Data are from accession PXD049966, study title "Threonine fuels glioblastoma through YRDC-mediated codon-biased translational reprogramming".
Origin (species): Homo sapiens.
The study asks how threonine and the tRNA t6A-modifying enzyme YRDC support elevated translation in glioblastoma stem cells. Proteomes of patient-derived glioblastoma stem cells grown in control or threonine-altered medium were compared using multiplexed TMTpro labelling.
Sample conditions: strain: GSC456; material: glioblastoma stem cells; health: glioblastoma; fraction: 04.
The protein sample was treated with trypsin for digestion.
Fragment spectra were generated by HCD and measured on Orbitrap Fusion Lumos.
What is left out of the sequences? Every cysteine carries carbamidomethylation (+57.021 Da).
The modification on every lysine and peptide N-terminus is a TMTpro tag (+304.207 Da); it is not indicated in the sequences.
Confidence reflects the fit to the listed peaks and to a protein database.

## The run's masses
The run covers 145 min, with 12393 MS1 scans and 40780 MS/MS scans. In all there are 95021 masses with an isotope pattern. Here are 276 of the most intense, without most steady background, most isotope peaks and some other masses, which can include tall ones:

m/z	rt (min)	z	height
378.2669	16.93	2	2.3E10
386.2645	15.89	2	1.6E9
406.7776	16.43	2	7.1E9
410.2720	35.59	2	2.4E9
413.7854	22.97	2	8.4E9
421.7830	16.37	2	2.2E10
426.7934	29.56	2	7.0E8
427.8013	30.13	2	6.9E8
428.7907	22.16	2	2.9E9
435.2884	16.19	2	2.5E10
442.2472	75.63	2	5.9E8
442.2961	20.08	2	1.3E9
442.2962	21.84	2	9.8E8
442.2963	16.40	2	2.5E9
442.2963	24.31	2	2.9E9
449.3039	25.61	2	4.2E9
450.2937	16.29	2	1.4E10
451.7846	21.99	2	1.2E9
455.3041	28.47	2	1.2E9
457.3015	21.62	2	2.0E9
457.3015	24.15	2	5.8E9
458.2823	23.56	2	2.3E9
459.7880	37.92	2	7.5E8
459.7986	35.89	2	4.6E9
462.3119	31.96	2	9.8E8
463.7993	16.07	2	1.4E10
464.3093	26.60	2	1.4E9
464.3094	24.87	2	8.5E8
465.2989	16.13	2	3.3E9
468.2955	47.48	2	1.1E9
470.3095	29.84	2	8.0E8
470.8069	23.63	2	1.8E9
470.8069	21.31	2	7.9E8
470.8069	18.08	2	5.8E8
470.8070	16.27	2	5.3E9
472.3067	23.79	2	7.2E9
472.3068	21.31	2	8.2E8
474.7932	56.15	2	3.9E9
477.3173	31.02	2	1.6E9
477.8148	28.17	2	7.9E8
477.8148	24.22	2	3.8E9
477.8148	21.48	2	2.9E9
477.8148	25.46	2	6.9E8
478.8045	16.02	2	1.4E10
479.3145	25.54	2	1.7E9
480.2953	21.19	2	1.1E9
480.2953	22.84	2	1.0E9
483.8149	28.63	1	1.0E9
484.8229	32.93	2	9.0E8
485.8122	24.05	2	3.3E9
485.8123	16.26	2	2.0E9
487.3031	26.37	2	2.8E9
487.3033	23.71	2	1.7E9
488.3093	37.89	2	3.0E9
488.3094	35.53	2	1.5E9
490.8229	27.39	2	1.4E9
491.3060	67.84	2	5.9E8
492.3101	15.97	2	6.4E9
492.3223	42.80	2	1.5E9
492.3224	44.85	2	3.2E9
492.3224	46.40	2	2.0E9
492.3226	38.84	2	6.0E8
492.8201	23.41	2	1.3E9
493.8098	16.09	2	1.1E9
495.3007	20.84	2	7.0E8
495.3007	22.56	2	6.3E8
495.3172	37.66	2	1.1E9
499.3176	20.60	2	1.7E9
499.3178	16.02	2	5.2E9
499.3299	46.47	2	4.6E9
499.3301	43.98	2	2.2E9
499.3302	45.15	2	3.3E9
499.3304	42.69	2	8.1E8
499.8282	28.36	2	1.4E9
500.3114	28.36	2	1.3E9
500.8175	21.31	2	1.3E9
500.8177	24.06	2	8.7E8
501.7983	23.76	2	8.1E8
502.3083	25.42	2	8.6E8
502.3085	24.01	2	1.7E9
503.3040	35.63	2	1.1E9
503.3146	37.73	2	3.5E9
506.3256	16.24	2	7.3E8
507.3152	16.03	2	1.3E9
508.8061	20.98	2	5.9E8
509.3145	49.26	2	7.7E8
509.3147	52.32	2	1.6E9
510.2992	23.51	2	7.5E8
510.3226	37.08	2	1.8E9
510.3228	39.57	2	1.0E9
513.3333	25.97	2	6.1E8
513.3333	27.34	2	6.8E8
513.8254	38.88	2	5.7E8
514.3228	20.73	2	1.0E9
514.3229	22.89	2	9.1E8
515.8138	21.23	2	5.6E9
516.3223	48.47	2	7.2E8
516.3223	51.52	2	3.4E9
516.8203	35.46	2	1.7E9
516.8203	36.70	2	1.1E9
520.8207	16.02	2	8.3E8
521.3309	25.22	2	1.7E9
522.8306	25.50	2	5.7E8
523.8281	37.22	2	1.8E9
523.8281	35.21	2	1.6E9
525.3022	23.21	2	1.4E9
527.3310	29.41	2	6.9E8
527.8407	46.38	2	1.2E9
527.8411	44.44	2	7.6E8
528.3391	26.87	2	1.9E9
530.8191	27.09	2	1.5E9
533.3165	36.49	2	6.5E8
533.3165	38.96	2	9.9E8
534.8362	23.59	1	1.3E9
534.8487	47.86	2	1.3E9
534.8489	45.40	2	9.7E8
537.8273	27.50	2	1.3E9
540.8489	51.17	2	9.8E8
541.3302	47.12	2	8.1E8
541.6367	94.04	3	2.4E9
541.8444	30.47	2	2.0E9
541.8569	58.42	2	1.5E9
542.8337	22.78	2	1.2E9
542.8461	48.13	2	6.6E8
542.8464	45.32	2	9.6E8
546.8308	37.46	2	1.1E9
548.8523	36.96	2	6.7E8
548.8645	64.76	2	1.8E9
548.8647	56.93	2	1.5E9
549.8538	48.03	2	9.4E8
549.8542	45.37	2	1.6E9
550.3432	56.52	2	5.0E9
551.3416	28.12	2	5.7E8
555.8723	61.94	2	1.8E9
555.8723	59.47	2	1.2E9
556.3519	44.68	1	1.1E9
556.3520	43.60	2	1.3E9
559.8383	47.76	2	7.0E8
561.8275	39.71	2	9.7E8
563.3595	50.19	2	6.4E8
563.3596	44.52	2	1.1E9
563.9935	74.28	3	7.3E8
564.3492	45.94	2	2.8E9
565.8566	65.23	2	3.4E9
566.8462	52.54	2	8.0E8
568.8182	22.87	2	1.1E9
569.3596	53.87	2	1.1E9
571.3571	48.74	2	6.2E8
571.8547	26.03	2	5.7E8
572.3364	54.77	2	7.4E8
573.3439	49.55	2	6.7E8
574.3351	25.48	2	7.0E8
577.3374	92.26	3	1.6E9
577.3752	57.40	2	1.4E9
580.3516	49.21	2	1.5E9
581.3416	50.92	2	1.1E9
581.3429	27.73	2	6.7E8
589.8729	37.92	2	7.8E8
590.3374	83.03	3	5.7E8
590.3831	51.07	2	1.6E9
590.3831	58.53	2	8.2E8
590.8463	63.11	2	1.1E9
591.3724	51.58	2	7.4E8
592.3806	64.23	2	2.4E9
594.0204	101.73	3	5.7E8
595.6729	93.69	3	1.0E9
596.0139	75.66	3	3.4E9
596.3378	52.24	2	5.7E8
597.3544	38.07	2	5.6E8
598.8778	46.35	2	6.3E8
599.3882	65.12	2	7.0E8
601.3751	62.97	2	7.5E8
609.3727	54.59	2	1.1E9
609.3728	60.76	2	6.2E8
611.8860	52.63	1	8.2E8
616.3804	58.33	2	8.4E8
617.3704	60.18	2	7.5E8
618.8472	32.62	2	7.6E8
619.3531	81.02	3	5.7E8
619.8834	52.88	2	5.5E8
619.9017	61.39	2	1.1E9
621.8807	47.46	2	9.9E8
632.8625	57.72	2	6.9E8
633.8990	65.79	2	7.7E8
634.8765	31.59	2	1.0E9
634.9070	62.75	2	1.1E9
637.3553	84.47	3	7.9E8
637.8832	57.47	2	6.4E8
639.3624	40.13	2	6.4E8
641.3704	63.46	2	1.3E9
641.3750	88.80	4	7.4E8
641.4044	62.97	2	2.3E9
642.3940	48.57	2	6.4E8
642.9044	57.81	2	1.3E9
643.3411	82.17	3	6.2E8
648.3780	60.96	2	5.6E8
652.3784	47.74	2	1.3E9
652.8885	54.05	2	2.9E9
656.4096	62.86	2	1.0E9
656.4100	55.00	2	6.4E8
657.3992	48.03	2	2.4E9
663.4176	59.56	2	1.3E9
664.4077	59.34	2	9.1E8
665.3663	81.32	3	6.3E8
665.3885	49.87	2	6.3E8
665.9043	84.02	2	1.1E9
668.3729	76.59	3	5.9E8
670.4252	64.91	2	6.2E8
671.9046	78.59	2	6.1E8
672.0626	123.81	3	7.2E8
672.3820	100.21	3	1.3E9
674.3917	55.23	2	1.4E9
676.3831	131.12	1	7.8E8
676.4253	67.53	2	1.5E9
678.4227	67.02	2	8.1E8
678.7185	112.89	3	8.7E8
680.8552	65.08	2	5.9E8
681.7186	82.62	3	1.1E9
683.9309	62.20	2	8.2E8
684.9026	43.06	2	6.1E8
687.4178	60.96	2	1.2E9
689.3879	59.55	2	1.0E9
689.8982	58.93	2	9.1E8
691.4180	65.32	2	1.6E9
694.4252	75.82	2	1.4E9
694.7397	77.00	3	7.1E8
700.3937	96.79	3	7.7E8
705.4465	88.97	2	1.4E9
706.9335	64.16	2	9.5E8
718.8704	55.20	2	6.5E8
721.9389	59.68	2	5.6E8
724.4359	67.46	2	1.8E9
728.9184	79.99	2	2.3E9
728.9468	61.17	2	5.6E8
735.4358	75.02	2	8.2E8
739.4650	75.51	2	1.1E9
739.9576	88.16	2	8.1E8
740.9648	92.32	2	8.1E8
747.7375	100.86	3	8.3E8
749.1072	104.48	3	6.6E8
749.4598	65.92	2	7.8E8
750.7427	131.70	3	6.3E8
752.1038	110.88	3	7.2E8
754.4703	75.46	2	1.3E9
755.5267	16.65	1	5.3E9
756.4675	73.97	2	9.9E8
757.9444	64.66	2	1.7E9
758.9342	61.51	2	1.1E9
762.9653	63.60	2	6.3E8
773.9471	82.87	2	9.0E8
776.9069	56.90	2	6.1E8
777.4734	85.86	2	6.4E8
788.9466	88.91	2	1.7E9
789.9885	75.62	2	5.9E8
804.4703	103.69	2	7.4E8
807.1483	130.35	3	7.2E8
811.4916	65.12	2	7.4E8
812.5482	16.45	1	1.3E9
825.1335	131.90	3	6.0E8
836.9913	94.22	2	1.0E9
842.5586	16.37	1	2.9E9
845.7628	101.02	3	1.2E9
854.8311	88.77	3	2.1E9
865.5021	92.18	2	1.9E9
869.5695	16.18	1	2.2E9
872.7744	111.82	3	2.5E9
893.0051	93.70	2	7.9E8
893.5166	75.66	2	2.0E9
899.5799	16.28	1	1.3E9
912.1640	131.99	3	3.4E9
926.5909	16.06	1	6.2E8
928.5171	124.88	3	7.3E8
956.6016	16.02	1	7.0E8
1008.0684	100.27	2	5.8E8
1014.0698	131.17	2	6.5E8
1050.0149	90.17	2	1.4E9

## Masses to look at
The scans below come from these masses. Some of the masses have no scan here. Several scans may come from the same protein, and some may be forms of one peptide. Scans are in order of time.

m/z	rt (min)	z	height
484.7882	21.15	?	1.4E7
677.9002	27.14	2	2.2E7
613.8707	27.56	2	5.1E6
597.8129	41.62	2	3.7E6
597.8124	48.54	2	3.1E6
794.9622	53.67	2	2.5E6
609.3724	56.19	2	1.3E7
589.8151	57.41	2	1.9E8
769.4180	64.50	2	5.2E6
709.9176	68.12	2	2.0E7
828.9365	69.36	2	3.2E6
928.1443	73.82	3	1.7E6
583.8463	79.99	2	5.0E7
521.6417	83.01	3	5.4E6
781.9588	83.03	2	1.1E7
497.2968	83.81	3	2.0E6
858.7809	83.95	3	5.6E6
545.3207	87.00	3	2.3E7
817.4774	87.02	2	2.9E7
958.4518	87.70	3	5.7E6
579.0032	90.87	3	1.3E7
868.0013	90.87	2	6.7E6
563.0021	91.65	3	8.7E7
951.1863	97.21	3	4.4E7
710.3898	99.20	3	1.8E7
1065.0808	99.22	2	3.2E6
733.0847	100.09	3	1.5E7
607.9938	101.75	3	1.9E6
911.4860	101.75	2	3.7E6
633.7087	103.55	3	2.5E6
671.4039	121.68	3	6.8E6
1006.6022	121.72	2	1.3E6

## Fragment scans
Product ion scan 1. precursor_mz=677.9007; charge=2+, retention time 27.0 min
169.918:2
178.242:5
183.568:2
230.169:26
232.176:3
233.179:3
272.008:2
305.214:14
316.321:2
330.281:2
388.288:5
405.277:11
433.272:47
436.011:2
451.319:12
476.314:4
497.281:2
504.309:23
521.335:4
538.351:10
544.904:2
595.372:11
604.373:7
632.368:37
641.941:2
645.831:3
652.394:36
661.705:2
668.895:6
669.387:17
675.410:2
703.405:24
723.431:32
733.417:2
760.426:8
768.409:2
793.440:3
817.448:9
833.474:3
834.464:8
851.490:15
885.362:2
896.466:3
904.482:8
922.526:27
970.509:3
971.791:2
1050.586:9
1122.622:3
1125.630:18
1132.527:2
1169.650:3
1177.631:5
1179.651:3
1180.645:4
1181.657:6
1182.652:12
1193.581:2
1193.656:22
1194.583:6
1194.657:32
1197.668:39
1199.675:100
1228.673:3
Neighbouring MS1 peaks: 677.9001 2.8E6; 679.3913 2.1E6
Rank 1: QAQAGGSK [0.99]
What each peak is: b1 (433.27) | b3 (632.37) | y4 (652.39) | y5 (723.43) | y7 (922.53) | b4 (703.41) | b2 (504.31) | precursor-17^2 (669.39) | y6 (851.49) | whole tag (305.21) | y1 (451.32) | a1 (405.28) | y3 (595.37) | y2 (538.35) | b6 (817.45) | y6-17 (834.46) | b7 (904.48) | b5 (760.43) | a3 (604.37) | precursor-18^2 (668.90) | a2 (476.31) | y6-18 (833.47) | a4 (675.41)

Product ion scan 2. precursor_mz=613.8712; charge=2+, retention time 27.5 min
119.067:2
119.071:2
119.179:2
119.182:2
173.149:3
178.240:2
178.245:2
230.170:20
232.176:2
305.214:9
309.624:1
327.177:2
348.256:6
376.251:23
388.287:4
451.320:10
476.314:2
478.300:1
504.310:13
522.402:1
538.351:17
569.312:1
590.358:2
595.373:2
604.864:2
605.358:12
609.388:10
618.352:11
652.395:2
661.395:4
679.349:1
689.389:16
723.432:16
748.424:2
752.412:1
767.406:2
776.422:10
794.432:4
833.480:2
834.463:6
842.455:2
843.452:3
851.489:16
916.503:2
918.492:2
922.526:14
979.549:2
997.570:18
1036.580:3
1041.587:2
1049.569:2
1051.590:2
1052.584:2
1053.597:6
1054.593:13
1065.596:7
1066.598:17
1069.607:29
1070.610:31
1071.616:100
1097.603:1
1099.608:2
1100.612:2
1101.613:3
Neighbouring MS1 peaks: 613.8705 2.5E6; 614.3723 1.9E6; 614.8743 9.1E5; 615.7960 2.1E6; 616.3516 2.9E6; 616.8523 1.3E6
Against scan 1, this peptide measures about 128.06 Da lighter. The peaks in common include scan 1's y1, y2, y3, y4, y5 and y6. Moved by the same mass: that scan's b2 to 376.25 (b1 here), b3 to 504.31 (b2 here), b6 to 689.39 (b5 here), b7 to 776.42 (b6 here).
Rank 1: AQAGGSK [0.99]
What each peak is: b1 (376.25) | y2 (538.35) | b5 (689.39) | y5 (723.43) | y6 (851.49) | b2 (504.31) | precursor-17^2 (605.36) | y1 (451.32) | b6 (776.42) | whole tag (305.21) | y6-17 (834.46) | a1 (348.26) | a5 (661.40) | y3 (595.37) | y6-18 (833.48) | precursor-18^2 (604.86) | a2 (476.31) | y4 (652.40) | a6 (748.42)

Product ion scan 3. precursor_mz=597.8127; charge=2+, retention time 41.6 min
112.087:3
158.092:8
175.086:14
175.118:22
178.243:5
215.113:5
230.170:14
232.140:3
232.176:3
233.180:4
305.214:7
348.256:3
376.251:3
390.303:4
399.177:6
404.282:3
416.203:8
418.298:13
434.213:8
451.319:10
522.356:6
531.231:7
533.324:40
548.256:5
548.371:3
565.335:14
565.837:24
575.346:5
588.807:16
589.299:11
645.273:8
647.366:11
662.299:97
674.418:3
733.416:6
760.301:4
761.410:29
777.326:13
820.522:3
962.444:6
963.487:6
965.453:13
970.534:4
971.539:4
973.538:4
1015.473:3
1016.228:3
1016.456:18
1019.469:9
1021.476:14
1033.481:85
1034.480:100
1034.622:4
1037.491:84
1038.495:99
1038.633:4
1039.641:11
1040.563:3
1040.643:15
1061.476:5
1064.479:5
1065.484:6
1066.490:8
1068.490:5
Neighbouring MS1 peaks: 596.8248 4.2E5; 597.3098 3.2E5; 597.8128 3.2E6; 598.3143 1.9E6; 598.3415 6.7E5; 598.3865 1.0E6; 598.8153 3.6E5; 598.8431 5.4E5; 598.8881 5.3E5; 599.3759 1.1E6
Rank 1: LDNNW[Oxidation]GR [0.90]
What each peak is: y5 (662.30) | b2 (533.32) | b4 (761.41) | y1 (175.12) | precursor-18^2 (588.81) | b1 (418.30) | y6 (777.33) | b3 (647.37) | precursor-17^2 (589.30) | y3-18 (416.20) | y5-17 (645.27) | y1-17 (158.09) | y3 (434.21) | y4-17 (531.23) | whole tag (305.21) | a4 (733.42) | b5 (963.49) | y4 (548.26) | y2-17 (215.11) | a1 (390.30) | y6-17 (760.30) | immonium R-17 (112.09) | y2 (232.14)

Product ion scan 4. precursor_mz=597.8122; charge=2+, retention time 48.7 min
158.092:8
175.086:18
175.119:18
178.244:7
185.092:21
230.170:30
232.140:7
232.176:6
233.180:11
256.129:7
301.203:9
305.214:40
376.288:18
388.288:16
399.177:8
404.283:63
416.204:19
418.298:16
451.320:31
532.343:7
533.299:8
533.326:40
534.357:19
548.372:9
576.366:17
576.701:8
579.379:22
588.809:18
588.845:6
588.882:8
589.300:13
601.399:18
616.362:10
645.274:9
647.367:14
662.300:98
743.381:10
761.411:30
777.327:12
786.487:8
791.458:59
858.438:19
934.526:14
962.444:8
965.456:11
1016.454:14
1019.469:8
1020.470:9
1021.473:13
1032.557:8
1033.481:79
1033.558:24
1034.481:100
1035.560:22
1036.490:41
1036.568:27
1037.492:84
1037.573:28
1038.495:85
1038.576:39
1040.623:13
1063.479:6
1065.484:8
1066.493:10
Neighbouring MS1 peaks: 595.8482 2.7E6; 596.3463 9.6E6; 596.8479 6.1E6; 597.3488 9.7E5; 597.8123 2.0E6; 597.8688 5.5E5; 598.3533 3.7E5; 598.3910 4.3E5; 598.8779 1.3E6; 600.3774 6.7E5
Same precursor as scan 3, but 7 min later. Shared peaks include scan 3's b1, b2, b3, b4, y1, y2, y5 and y6.
Rank 1: LDNNW[Oxidation]GR [0.90]
What each peak is: y5 (662.30) | b2 (533.33) | whole tag (305.21) | b4 (761.41) | y3-18 (416.20) | y1 (175.12) | precursor-18^2 (588.81) | b1 (418.30) | b3 (647.37) | precursor-17^2 (589.30) | y6 (777.33) | y5-17 (645.27) | y1-17 (158.09) | y2 (232.14)

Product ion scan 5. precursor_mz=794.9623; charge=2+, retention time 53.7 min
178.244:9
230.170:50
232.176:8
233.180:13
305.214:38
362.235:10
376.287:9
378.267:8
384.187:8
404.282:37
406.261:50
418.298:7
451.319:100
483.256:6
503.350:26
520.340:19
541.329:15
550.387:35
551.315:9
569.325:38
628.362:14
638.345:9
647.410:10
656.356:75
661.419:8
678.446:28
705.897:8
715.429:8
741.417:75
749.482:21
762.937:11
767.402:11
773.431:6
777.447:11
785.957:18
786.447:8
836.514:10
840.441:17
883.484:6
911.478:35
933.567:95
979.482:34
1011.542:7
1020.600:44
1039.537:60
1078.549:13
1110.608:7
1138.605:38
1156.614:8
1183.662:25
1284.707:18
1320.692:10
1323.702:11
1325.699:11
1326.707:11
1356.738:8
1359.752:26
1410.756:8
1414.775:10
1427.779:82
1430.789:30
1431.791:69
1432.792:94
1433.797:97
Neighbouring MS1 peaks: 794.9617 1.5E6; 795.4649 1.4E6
Rank 1: TYSPSAQVK [0.99]
What each peak is: y1 (451.32) | y6 (933.57) | b3 (656.36) | b7 (1039.54) | b1 (406.26) | y7 (1020.60) | b8 (1138.61) | b2 (569.33) | whole tag (305.21) | y2 (550.39) | b6 (911.48) | y3 (678.45) | y8 (1183.66) | y4 (749.48) | precursor-18^2 (785.96) | b5 (840.44) | a2 (541.33) | a3 (628.36) | y5 (836.51) | b3-18 (638.35) | b2-18 (551.32) | a1 (378.27) | PSAQ internal (384.19) | y3-17 (661.42) | precursor-17^2 (786.45) | a8 (1110.61) | a7 (1011.54) | PSAQV internal (483.26) | a6 (883.48)

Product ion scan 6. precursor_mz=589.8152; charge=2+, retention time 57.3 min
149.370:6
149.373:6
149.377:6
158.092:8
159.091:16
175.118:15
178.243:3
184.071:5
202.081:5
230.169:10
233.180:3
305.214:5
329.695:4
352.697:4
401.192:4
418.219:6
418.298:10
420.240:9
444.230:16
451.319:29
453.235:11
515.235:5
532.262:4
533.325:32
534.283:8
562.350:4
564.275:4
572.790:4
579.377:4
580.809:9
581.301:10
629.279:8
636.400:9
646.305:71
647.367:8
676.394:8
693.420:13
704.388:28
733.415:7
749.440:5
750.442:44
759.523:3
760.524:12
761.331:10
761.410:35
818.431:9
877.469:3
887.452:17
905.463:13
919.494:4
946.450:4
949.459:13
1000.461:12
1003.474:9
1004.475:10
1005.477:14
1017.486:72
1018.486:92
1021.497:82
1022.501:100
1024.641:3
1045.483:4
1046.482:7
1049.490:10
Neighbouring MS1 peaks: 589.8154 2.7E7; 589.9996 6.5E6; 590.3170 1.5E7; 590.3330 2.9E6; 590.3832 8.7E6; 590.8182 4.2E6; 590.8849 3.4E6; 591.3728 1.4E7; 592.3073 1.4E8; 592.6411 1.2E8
Relative to scan 4, this peptide measures about 15.99 Da lighter. Recurring here: scan 4's b1, b2, b3, b4 and y1. Moved by the same mass: that scan's y5 to 646.31, y6 to 761.33.
Rank 1: LDNNWGR [0.99]
What each peak is: y5 (646.31) | b4 (761.41) | b2 (533.33) | immonium W (159.09) | y1 (175.12) | precursor-17^2 (581.30) | y6 (761.33) | b1 (418.30) | precursor-18^2 (580.81) | y5-17 (629.28) | b3 (647.37) | y1-17 (158.09) | a4 (733.42) | y3 (418.22) | whole tag (305.21) | y4-17 (515.24) | y4 (532.26) | y3-17 (401.19)

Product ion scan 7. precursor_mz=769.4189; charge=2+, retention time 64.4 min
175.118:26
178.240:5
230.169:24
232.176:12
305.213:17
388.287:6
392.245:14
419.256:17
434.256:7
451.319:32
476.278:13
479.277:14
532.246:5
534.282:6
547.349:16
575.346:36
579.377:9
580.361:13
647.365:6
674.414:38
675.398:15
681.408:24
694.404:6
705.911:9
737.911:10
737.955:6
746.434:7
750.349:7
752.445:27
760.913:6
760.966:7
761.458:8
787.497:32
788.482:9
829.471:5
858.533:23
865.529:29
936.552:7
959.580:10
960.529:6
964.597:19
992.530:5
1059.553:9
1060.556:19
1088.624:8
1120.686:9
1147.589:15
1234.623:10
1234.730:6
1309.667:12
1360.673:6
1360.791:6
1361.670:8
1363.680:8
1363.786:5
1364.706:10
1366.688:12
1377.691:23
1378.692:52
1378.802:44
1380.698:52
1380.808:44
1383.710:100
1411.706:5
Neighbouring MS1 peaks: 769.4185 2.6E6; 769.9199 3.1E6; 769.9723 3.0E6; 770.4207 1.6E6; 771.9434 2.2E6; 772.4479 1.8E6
Rank 1: SSPVIFAGGQDR [0.80]
What each peak is: y1 (175.12) | whole tag (305.21) | b4 (675.40) | b2 (479.28) | b1 (392.25) | y10 (1059.55) | b5 (788.48) | y7 (750.35) | y5 (532.25)

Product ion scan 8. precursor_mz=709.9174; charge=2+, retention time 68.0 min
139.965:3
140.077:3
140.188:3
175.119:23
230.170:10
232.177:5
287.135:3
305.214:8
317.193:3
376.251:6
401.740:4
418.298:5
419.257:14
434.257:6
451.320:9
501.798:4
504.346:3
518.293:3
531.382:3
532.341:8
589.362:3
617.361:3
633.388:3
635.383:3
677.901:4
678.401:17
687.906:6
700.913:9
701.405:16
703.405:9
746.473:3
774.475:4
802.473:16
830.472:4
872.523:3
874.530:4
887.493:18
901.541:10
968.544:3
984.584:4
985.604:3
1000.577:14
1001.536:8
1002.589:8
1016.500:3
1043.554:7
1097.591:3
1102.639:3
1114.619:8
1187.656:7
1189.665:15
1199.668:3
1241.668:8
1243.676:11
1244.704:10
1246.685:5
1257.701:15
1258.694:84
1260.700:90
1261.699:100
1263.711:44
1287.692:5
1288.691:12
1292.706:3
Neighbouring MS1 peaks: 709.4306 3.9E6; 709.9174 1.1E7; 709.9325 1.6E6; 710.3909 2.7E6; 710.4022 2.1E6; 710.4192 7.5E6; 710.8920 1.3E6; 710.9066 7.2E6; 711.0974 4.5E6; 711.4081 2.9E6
Rank 1: LSQLQVEAAR [0.75]; else LNTILQEQR [0.15]
What each peak is (best match): y1 (175.12) | precursor-17^2 (701.41) | b9 (1244.70) | precursor-18^2 (700.91) | y9 (1001.54) | whole tag (305.21) | b1 (418.30) | b5 (874.53) | b3 (633.39) | b7 (1102.64) | b4 (746.47) | y3 (317.19)

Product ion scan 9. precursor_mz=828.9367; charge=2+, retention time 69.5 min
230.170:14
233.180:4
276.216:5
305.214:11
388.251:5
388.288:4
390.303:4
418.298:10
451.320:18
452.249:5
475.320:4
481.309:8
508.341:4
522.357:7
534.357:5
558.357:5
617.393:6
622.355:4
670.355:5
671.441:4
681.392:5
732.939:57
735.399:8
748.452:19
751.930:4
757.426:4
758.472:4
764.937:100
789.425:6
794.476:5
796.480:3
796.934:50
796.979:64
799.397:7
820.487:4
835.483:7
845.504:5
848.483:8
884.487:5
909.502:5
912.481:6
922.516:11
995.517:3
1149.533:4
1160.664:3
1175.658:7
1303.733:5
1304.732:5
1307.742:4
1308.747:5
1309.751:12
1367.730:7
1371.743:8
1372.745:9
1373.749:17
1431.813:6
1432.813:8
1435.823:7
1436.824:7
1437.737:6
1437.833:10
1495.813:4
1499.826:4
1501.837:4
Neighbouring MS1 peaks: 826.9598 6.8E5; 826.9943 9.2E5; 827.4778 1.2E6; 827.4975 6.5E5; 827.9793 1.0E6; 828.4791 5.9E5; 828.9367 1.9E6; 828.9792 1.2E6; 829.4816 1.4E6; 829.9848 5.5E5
Rank 1: M[Oxidation]FAEIM[Dioxidation]MK [0.25]; else M[Oxidation]FAEIMM[Dioxidation]K [0.10]
What each peak is (best match): precursor-64^2 (796.93) | y1 (451.32) | whole tag (305.21) | b5-64 (848.48) | b4-64 (735.40) | b4 (799.40) | b5 (912.48) | a5 (884.49) | b3 (670.36) | b1 (452.25)

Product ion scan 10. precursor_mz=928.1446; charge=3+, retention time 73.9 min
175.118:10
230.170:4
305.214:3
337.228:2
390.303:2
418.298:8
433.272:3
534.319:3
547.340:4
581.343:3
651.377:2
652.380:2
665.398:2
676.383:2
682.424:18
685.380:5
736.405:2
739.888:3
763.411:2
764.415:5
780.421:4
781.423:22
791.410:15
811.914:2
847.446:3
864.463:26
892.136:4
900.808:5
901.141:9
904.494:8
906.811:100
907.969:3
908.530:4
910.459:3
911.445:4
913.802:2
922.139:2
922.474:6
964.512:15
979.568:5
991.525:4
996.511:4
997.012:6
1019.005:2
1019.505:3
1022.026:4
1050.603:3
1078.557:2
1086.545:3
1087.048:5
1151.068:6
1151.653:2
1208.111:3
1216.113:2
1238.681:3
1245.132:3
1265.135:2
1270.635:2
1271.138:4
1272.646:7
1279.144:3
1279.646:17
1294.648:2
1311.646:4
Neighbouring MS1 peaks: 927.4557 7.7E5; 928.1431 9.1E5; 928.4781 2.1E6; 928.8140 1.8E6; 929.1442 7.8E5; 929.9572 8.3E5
Rank 1: LEEDISSSM[Oxidation]TNSTAASRPPVTLR [0.99]
What each peak is: precursor-64^3 (906.81) | y6 (682.42) | b4 (791.41) | y19-64^2 (964.51) | y1 (175.12) | b1 (418.30) | b5 (904.49) | precursor-17^3 (922.47) | y19^2 M+1 (997.01) | y13^2 (685.38) | y9-17 (979.57) | b6 (991.53) | b2 (547.34) | y19^2 (996.51) | y8-17 (908.53) | y10-17 (1050.60) | whole tag (305.21) | y10^2 (534.32) | y12-17 (1238.68) | a1 (390.30) | precursor-18^3 (922.14) | b7 (1078.56) | b3 (676.38) | y11-17 (1151.65) | a4 (763.41) | y6-17 (665.40)

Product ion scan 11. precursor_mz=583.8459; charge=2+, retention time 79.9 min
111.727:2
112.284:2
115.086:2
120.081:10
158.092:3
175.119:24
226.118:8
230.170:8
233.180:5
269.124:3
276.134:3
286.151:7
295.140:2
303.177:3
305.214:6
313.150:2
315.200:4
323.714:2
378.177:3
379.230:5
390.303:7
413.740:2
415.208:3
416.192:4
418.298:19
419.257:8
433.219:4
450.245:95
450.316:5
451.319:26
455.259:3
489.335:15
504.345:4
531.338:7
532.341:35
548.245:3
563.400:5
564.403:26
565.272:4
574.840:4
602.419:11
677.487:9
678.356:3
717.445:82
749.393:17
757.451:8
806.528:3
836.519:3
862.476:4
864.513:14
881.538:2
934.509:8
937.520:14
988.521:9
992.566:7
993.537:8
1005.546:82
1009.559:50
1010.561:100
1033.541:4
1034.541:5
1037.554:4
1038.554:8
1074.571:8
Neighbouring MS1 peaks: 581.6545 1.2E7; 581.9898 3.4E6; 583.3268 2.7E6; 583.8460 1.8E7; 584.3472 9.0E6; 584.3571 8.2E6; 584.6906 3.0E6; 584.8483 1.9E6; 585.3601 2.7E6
Rank 1: IALDFQR [0.99]
What each peak is: y3 (450.25) | b4 (717.45) | y1 (175.12) | b1 (418.30) | y6 (749.39) | b2 (489.34) | b5 (864.51) | b3 (602.42) | immonium F (120.08) | y2-17 (286.15) | b6 (992.57) | a1 (390.30) | whole tag (305.21) | precursor-18^2 (574.84) | y3-17 (433.22) | y4 (565.27) | y5 (678.36) | y1-17 (158.09) | a5 (836.52) | y4-17 (548.25) | y2 (303.18)

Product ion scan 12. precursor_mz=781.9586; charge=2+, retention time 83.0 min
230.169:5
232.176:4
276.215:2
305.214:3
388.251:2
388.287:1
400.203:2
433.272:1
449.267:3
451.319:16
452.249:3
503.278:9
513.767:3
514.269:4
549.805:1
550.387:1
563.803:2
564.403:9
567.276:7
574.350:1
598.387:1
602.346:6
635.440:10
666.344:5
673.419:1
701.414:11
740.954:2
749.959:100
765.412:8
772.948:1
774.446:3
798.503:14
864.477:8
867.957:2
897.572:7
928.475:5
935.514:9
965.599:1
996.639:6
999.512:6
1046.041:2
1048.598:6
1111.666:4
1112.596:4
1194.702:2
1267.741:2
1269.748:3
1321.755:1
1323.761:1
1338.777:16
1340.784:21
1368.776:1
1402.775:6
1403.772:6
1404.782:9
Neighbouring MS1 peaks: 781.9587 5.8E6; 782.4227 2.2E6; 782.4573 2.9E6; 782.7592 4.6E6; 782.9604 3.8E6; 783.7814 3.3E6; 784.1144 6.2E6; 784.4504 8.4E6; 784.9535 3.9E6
Rank 1: M[Oxidation]DVVYALK [0.99]
What each peak is: precursor-64^2 (749.96) | y1 (451.32) | y4 (798.50) | b4-64 (701.41) | y3 (635.44) | b2-64 (503.28) | b6-64 (935.51) | y2 (564.40) | b5-64 (864.48) | b4 (765.41) | b2 (567.28) | y5 (897.57) | b7-64 (1048.60) | b6 (999.51) | b3-64 (602.35) | y6 (996.64) | b3 (666.34) | b5 (928.48) | b7 (1112.60) | y7 (1111.67) | whole tag (305.21) | b1 (452.25) | precursor-18^2 (772.95)

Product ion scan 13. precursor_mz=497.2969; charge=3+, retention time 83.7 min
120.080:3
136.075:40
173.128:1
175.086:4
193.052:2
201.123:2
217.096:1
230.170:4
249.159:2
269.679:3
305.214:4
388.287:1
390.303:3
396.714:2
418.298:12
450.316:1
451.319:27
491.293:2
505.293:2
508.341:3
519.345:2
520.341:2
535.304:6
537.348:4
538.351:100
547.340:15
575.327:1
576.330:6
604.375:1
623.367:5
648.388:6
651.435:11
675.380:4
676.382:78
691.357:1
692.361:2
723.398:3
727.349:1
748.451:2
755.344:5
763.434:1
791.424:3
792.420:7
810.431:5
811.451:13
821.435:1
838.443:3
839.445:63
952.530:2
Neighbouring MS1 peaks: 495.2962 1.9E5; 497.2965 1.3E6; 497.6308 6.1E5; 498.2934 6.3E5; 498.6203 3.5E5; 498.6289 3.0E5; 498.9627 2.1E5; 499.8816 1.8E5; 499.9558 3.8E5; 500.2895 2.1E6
Rank 1: IEEYISK [0.90]; else LEEYISK [0.05]
What each peak is (best match): y2 (538.35) | b3 (676.38) | b4 (839.45) | immonium Y (136.08) | y1 (451.32) | b2 (547.34) | a4 (811.45) | b1 (418.30) | y3 (651.44) | a3 (648.39) | whole tag (305.21) | y2^2 (269.68) | a1 (390.30) | precursor-18^3 (491.29) | IS internal (201.12) | y2-18 (520.34) | b5 (952.53) | a2 (519.35) | b4-18 (821.44) | IS-28 internal (173.13)

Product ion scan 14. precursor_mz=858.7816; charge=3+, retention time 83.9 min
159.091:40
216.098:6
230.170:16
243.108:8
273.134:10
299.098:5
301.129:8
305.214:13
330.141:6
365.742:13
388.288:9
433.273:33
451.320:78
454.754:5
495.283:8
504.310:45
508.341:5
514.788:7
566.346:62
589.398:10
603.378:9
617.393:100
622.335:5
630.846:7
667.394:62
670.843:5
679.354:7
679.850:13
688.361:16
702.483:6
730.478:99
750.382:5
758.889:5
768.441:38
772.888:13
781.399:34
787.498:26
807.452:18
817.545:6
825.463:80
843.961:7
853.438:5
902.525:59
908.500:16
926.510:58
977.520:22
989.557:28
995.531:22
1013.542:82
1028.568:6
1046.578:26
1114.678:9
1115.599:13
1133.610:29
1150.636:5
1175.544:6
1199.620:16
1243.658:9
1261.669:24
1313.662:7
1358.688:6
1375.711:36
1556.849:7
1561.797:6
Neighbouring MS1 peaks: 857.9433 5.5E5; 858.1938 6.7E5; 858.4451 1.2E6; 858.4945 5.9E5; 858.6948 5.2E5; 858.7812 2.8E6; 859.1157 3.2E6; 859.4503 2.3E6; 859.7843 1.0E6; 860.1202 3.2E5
Rank 1: QALLGDSGSQNWSTGTTDK [0.99]
What each peak is: b3 (617.39) | b4 (730.48) | y7 (1013.54) | y5 (825.46) | y1 (451.32) | y3 (667.39) | y2 (566.35) | b6 (902.53) | y6 (926.51) | b2 (504.31) | immonium W (159.09) | y4 (768.44) | b11 (1375.71) | b1 (433.27) | b9 (1133.61) | b7 (989.56) | b8 (1046.58) | b5 (787.50) | b10 (1261.67) | y7-18 (995.53) | y5-18 (807.45) | y6-18 (908.50) | y8 (1199.62) | b9-18 (1115.60) | whole tag (305.21) | NW-28 internal (273.13) | a3 (589.40) | b10-18 (1243.66) | NW internal (301.13) | QN internal (243.11) | y9 (1313.66) | b8-18 (1028.57) | SQ internal (216.10) | b12 (1561.80) | a4 (702.48) | SQN internal (330.14) | b11-17 (1358.69) | y6-18^2 (454.75)

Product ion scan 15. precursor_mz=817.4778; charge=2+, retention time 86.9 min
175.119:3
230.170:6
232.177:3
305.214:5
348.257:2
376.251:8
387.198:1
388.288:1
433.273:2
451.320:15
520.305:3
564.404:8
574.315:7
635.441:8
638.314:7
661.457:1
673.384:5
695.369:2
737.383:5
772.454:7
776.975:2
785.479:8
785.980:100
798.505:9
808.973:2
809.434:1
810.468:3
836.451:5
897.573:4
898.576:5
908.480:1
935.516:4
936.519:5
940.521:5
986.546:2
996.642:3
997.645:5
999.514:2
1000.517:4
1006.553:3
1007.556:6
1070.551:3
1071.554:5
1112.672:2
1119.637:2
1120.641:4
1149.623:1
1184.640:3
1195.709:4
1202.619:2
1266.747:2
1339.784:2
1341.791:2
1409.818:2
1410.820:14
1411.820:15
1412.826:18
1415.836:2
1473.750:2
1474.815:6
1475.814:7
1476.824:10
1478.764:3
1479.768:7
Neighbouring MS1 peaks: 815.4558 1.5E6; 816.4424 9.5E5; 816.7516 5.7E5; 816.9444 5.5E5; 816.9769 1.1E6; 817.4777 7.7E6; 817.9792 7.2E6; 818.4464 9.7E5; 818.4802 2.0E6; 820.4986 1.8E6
Relative to scan 12, the neutral mass is about 71.04 Da heavier. The peaks in common include that scan's y1, y2, y3, y4, y5 and y6. Shifted by that mass: that scan's b2 to 638.31 (b3 here), b3 to 737.38 (b4 here), b4 to 836.45 (b5 here), b5 to 999.51 (b6 here), b6 to 1070.55 (b7 here).
Rank 1: AM[Oxidation]DVVYALK [0.99]
What each peak is: y1 (451.32) | y4 (798.51) | precursor-64^2 (785.48) | y2 (564.40) | y3 (635.44) | b1 (376.25) | b3 (638.31) | b3-64 (574.32) | b5-64 (772.45) | b5 (836.45) | whole tag (305.21) | b4 (737.38) | b4-64 (673.38) | y5 (897.57) | b6-64 (935.52) | b7-64 (1006.55) | y6 (996.64) | b7 (1070.55) | b6 (999.51) | a1 (348.26) | b8-64 (1119.64)

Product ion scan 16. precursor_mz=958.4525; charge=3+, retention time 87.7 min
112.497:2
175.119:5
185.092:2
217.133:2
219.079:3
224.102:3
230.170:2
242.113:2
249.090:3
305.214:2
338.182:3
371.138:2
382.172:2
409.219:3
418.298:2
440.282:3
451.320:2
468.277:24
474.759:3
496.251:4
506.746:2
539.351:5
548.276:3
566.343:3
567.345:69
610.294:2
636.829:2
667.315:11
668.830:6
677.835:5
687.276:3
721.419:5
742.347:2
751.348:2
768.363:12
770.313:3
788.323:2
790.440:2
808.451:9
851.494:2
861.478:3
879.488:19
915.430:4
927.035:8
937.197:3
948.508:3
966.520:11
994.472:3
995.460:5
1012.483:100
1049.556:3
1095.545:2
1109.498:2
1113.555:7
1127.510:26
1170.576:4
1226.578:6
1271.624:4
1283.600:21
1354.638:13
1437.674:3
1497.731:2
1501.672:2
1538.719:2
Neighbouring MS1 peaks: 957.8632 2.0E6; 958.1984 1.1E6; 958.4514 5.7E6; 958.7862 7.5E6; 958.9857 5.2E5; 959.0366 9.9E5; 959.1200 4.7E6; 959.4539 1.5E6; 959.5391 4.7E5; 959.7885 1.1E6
Rank 1: YVPGSASM[Oxidation]GTTM[Oxidation]AGVDPFTGNSAYR [0.99]
What each peak is: y9 (1012.48) | b2 (567.35) | y10 (1127.51) | b1 (468.28) | y12 (1283.60) | b6 (879.49) | y13 (1354.64) | y7 (768.36) | y6 (667.32) | b7 (966.52) | b5 (808.45) | b8 (1113.56) | y11 (1226.58) | b4 (721.42) | a2 (539.35) | y9-17 (995.46) | y1 (175.12) | b9 (1170.58) | b10 (1271.62) | y8 (915.43) | y4 (496.25) | b7-18 (948.51) | a1 (440.28) | y14-64 (1437.67) | y2 (338.18) | y9-18 (994.47) | b6-18 (861.48) | M[Oxidation]A internal (219.08) | PGS-18 internal (224.10) | b8-64 (1049.56) | TM[Oxidation] internal (249.09) | y3 (409.22) | b5-18 (790.44) | PGS internal (242.11) | y14 (1501.67) | y15-64 (1538.72) | y10-18 (1109.50) | y9^2 (506.75) | whole tag (305.21) | y5 (610.29) | b8-18 (1095.55) | a6 (851.49)

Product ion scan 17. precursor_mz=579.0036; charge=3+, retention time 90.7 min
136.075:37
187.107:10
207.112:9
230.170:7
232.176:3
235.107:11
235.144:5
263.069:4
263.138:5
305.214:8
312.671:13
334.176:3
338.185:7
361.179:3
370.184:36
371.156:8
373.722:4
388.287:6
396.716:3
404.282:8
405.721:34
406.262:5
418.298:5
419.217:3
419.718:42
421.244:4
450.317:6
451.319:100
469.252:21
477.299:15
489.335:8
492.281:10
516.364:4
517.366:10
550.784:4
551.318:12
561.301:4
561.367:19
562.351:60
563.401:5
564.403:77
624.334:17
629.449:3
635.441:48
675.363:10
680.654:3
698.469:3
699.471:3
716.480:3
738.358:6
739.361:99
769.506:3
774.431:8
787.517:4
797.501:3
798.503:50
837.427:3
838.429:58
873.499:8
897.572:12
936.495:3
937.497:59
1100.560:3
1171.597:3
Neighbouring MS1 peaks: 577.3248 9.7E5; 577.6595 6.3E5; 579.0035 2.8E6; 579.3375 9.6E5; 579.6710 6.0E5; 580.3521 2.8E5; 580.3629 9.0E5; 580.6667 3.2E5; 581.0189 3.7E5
Relative to scan 15, the neutral mass is about 101.05 Da heavier. Recurring here: that scan's y1, y2, y3, y4 and y5. Shifted by that mass: scan 15's b1 to 477.30 (b2 here), b3 to 739.36 (b4 here), b4 to 838.43 (b5 here), b5 to 937.50 (b6 here), b6 to 1100.56 (b7 here).
Rank 1: TAM[Oxidation]DVVYALK [0.99]
What each peak is: y1 (451.32) | b4 (739.36) | y2 (564.40) | b6 (937.50) | b5 (838.43) | y4 (798.50) | y3 (635.44) | immonium Y (136.08) | b3 (624.33) | b2 (477.30) | y5 (897.57) | YA internal (235.11) | b4-64 (675.36) | YA-28 internal (207.11) | whole tag (305.21) | b6-64 (873.50) | b5-64 (774.43) | VY-28 internal (235.14) | VY internal (263.14) | b1 (406.26) | M[Oxidation]D internal (263.07) | b8 (1171.60) | VYA internal (334.18) | b7 (1100.56)

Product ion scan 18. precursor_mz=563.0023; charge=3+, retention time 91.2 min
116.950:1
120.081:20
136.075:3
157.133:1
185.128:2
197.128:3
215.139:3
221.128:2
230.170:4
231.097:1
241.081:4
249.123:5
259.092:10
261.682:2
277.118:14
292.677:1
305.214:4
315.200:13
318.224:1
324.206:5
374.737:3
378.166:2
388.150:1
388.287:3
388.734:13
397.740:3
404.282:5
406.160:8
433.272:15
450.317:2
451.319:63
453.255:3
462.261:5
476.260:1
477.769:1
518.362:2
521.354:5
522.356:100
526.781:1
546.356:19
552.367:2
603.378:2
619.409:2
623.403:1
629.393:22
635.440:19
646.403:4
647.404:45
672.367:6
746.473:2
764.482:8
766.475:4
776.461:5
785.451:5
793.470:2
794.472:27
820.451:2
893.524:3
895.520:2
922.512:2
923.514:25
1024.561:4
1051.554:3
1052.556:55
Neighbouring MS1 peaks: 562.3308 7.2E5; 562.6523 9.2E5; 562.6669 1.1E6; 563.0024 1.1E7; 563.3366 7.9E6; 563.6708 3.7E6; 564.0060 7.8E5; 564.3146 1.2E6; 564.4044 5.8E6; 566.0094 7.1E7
Rank 1: QLTFEEIAK [0.99]
What each peak is: y2 (522.36) | y1 (451.32) | b6 (1052.56) | b3 (647.40) | b4 (794.47) | b5 (923.51) | b3-18 (629.39) | immonium F (120.08) | b2 (546.36) | y3 (635.44) | b1 (433.27) | FE internal (277.12) | EE internal (259.09) | y4 (764.48) | FEE internal (406.16) | b4-18 (776.46) | TF internal (249.12) | whole tag (305.21) | EE-18 internal (241.08) | a4 (766.48) | a6 (1024.56) | LT-18 internal (197.13) | LT internal (215.14) | y5 (893.52) | TFE internal (378.17) | y4-18 (746.47) | y2^2 (261.68) | a5 (895.52) | a3 (619.41) | a2 (518.36) | IA internal (185.13) | TF-28 internal (221.13) | y3^2 (318.22) | EE-28 internal (231.10) | FEE-18 internal (388.15) | IA-28 internal (157.13)

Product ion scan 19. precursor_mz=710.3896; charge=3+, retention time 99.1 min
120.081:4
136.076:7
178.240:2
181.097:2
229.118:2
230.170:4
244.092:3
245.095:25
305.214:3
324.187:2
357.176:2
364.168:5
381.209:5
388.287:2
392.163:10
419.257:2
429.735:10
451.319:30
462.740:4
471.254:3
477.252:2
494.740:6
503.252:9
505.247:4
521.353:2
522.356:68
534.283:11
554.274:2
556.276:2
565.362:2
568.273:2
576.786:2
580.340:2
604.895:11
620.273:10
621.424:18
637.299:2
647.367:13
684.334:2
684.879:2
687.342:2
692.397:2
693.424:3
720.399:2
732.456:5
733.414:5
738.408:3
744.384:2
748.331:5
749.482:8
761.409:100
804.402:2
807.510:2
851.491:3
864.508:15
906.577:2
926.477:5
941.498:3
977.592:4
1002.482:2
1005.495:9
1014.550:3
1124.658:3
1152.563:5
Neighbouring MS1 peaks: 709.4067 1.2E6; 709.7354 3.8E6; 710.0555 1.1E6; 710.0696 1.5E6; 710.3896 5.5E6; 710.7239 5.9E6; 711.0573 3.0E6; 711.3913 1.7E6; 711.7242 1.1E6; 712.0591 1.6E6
Rank 1: NDLNPM[Oxidation]FLDQVAK [0.99]
What each peak is: b4 (761.41) | y2 (522.36) | y1 (451.32) | PM[Oxidation] internal (245.10) | y3 (621.42) | y5 (864.51) | b3 (647.37) | b2 (534.28) | PM[Oxidation]FLD internal (620.27) | PM[Oxidation]F internal (392.16) | b6 (1005.50) | y4 (749.48) | a4 (733.41) | b7 (1152.56) | y4-17 (732.46) | PM[Oxidation]FLDQ internal (748.33) | PM[Oxidation]FL internal (505.25) | y6 (977.59) | immonium F (120.08) | b6-64 (941.50) | DQ internal (244.09) | whole tag (305.21) | y7 (1124.66) | b4-17 (744.38) | b1 (419.26) | y9^2 (684.88) | DL internal (229.12) | LDQ internal (357.18)

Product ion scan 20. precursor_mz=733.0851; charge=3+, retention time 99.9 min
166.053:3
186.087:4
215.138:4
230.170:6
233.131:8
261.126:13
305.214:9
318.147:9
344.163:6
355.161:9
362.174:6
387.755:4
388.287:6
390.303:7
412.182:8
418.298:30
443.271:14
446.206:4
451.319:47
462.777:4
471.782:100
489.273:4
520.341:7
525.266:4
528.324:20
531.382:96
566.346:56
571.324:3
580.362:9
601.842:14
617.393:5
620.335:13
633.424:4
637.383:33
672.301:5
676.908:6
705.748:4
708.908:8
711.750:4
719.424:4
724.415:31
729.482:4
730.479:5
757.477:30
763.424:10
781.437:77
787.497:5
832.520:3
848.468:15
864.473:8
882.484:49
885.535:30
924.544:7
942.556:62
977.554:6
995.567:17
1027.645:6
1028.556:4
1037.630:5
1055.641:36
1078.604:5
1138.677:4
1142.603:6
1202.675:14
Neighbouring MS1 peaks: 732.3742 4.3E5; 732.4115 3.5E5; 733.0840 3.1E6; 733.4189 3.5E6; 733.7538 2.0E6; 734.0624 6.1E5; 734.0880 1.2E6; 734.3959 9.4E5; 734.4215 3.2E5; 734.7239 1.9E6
Rank 1: ILPEQGLM[Oxidation]LTGSADK [0.99]
What each peak is: b2 (531.38) | y5 (781.44) | b6 (942.56) | y2 (566.35) | y6 (882.48) | y1 (451.32) | b7 (1055.64) | y3 (637.38) | y4 (724.42) | b5 (885.54) | b1 (418.30) | b4 (757.48) | y7 (995.57) | b8 (1202.68) | LM[Oxidation] internal (261.13) | y5-18 (763.42) | whole tag (305.21) | PEQ internal (355.16) | GLM[Oxidation] internal (318.15) | LM[Oxidation]-28 internal (233.13) | PEQG internal (412.18) | y6-18 (864.47) | a1 (390.30) | b6-18 (924.54) | y7-18 (977.55) | M[Oxidation]LT internal (362.17) | M[Oxidation]LT-18 internal (344.16) | y8 (1142.60) | a7 (1027.65) | y8-64 (1078.60) | b7-18 (1037.63) | PEQGLM[Oxidation] internal (672.30) | b8-64 (1138.68) | a4 (729.48) | precursor-64^3 (711.75) | QGLM[Oxidation] internal (446.21) | QG internal (186.09) | PEQGL internal (525.27) | LT internal (215.14)

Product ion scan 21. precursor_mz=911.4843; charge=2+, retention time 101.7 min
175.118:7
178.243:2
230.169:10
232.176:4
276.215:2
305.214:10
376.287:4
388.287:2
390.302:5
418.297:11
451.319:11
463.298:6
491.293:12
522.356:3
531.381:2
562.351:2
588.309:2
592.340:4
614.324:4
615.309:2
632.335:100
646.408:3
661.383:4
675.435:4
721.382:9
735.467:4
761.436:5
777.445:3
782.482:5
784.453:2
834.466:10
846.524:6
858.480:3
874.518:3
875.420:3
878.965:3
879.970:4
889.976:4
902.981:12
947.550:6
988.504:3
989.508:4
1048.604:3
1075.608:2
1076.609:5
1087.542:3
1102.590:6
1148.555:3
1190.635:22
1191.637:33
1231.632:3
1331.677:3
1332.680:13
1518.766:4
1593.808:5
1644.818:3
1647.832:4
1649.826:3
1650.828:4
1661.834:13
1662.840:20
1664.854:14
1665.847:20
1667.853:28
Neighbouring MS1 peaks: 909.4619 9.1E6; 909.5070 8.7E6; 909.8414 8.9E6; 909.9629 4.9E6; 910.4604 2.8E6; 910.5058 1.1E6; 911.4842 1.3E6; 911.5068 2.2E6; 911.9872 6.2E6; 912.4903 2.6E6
Rank 1: WTELLQDPSTATR [0.99]
What each peak is: y6 (632.34) | b7 (1190.64) | b1 (491.29) | whole tag (305.21) | b4 (834.47) | b3 (721.38) | y1 (175.12) | a1 (463.30) | b5 (947.55) | b2 (592.34) | y6-18 (614.32) | y12 (1331.68) | y9 (988.50) | y8 (875.42) | b6 (1075.61) | y6-17 (615.31)

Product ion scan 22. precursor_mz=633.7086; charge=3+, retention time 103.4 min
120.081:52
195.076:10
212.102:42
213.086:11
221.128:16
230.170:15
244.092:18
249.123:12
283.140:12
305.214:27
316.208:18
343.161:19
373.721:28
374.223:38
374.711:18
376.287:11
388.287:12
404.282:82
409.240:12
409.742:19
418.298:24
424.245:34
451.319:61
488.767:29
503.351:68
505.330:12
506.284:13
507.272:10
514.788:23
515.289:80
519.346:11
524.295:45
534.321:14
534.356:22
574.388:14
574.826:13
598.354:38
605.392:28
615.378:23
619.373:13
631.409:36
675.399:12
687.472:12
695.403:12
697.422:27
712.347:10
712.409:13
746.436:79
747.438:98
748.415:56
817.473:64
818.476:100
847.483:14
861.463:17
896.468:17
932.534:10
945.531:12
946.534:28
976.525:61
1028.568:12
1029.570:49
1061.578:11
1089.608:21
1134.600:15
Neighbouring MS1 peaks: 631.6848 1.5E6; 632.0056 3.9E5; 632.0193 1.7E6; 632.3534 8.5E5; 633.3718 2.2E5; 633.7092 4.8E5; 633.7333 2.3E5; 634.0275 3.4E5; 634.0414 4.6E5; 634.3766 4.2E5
Rank 1: TVNEVELLVM[Oxidation]K [0.99]
What each peak is: y10^2 (747.44) | y1 (451.32) | b6 (976.53) | b4 (748.42) | y2 (598.35) | y3 (697.42) | whole tag (305.21) | y2-64 (534.36) | b7 (1089.61) | VNE internal (343.16) | b5 (847.48) | b3 (619.37) | b2 (505.33)

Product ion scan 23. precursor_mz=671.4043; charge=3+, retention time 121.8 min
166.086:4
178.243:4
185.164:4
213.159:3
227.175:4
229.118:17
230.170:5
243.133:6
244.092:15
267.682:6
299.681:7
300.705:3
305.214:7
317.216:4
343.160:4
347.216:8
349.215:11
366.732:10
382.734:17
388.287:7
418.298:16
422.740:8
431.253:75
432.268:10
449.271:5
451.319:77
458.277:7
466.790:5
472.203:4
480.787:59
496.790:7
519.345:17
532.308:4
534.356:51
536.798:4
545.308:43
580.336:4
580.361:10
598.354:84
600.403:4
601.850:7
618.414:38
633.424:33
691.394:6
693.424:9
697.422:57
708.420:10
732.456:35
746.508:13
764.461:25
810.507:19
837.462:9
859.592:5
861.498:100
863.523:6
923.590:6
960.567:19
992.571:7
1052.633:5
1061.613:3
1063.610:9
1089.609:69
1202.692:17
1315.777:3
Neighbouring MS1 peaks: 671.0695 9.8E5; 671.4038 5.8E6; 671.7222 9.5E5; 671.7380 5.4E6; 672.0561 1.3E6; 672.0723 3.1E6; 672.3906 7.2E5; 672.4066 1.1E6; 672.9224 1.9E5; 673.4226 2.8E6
Against scan 22, this peptide measures about 113.09 Da heavier. Recurring here: scan 22's y1, y2 and y3. Moved by the same mass: scan 22's b2 to 618.41 (b3 here), b3 to 732.46 (b4 here), b4 to 861.50 (b5 here), b5 to 960.57 (b6 here), b6 to 1089.61 (b7 here).
Rank 1: ITVNEVELLVM[Oxidation]K [0.99]
What each peak is: b5 (861.50) | y2 (598.35) | y1 (451.32) | b7 (1089.61) | y3 (697.42) | y2-64 (534.36) | b3 (618.41) | b4 (732.46) | y3-64 (633.42) | y4 (810.51) | b6 (960.57) | b2 (519.35) | b8 (1202.69) | EV internal (229.12) | b1 (418.30) | NE internal (244.09) | y4-64 (746.51) | y3^2 (349.22) | y2^2 (299.68) | whole tag (305.21) | y2-64^2 (267.68) | EL internal (243.13) | y5 (923.59) | y6 (1052.63) | y5-64 (859.59) | LV-28 internal (185.16) | b3-18 (600.40) | LL internal (227.18) | VNE internal (343.16) | NEVE internal (472.20) | y3-64^2 (317.22) | y11^3 (532.31) | LV internal (213.16) | a7 (1061.61) | b9 (1315.78)

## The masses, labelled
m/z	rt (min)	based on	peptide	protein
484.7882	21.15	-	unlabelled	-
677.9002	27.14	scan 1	QAQAGGSK	ZC3H15
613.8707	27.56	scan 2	AQAGGSK	ZC3H15
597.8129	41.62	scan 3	LDNNW[Oxidation]GR	LGALS3
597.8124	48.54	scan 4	LDNNW[Oxidation]GR	LGALS3
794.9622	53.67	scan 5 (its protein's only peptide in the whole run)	TYSPSAQVK	RIN1 (rests on one peptide)
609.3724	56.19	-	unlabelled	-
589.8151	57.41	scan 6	LDNNWGR	LGALS3
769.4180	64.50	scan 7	SSPVIFAGGQDR (uncertain)	PCBP2, if the peptide is right
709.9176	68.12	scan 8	LSQLQVEAAR (uncertain)	RBM27, if the peptide is right
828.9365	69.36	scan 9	M[Oxidation]FAEIM[Dioxidation]MK (only a guess)	PRPF31, if the peptide is right
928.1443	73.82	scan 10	LEEDISSSM[Oxidation]TNSTAASRPPVTLR	PCBP2
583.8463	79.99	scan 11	IALDFQR	LGALS3
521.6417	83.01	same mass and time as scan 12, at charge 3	M[Oxidation]DVVYALK	H4C1
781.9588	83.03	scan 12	M[Oxidation]DVVYALK	H4C1
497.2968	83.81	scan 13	IEEYISK	PRPF31 (or a close relative)
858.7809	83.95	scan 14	QALLGDSGSQNWSTGTTDK	STX6
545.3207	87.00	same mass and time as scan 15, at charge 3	AM[Oxidation]DVVYALK	H4C1
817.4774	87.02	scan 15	AM[Oxidation]DVVYALK	H4C1
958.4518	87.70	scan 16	YVPGSASM[Oxidation]GTTM[Oxidation]AGVDPFTGNSAYR	PLAA
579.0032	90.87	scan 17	TAM[Oxidation]DVVYALK	H4C1
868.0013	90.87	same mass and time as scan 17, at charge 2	TAM[Oxidation]DVVYALK	H4C1
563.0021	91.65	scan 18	QLTFEEIAK	PSMD13
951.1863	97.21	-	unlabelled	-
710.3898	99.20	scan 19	NDLNPM[Oxidation]FLDQVAK	PLAA
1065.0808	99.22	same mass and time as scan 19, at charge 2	NDLNPM[Oxidation]FLDQVAK	PLAA
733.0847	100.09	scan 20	ILPEQGLM[Oxidation]LTGSADK	PLAA
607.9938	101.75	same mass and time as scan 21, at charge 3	WTELLQDPSTATR	STX6
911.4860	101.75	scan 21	WTELLQDPSTATR	STX6
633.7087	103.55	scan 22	TVNEVELLVM[Oxidation]K	PSMD13
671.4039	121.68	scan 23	ITVNEVELLVM[Oxidation]K	PSMD13
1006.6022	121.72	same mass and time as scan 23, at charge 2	ITVNEVELLVM[Oxidation]K	PSMD13

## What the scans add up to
- Scans 1 and 2: 2 peptides of Zinc finger CCCH domain-containing protein 15 (ZC3H15, Q8WU90). These scans cover residues 6-13 of its 426 residues.
- Scans 3, 4, 6 and 11: 2 peptides of Galectin-3 (LGALS3, P17931). These scans cover residues 145-151 and 177-183 of its 250 residues.
- Scans 12, 15 and 17: 3 peptides of Histone H4 (H4C1, P62805). These scans cover residues 83-92 of its 103 residues.
- Scans 14 and 21: 2 peptides of Syntaxin-6 (STX6, O43752). These scans cover residues 28-40 and 121-139 of its 255 residues.
- Scans 16, 19 and 20: 3 peptides of Phospholipase A-2-activating protein (PLAA, Q9Y263). These scans cover residues 159-173, 437-449 and 500-524 of its 795 residues.
- Scans 18, 22 and 23: 3 peptides of 26S proteasome non-ATPase regulatory subunit 13 (PSMD13, Q9UNM6). These scans cover residues 290-298 and 302-313 of its 376 residues.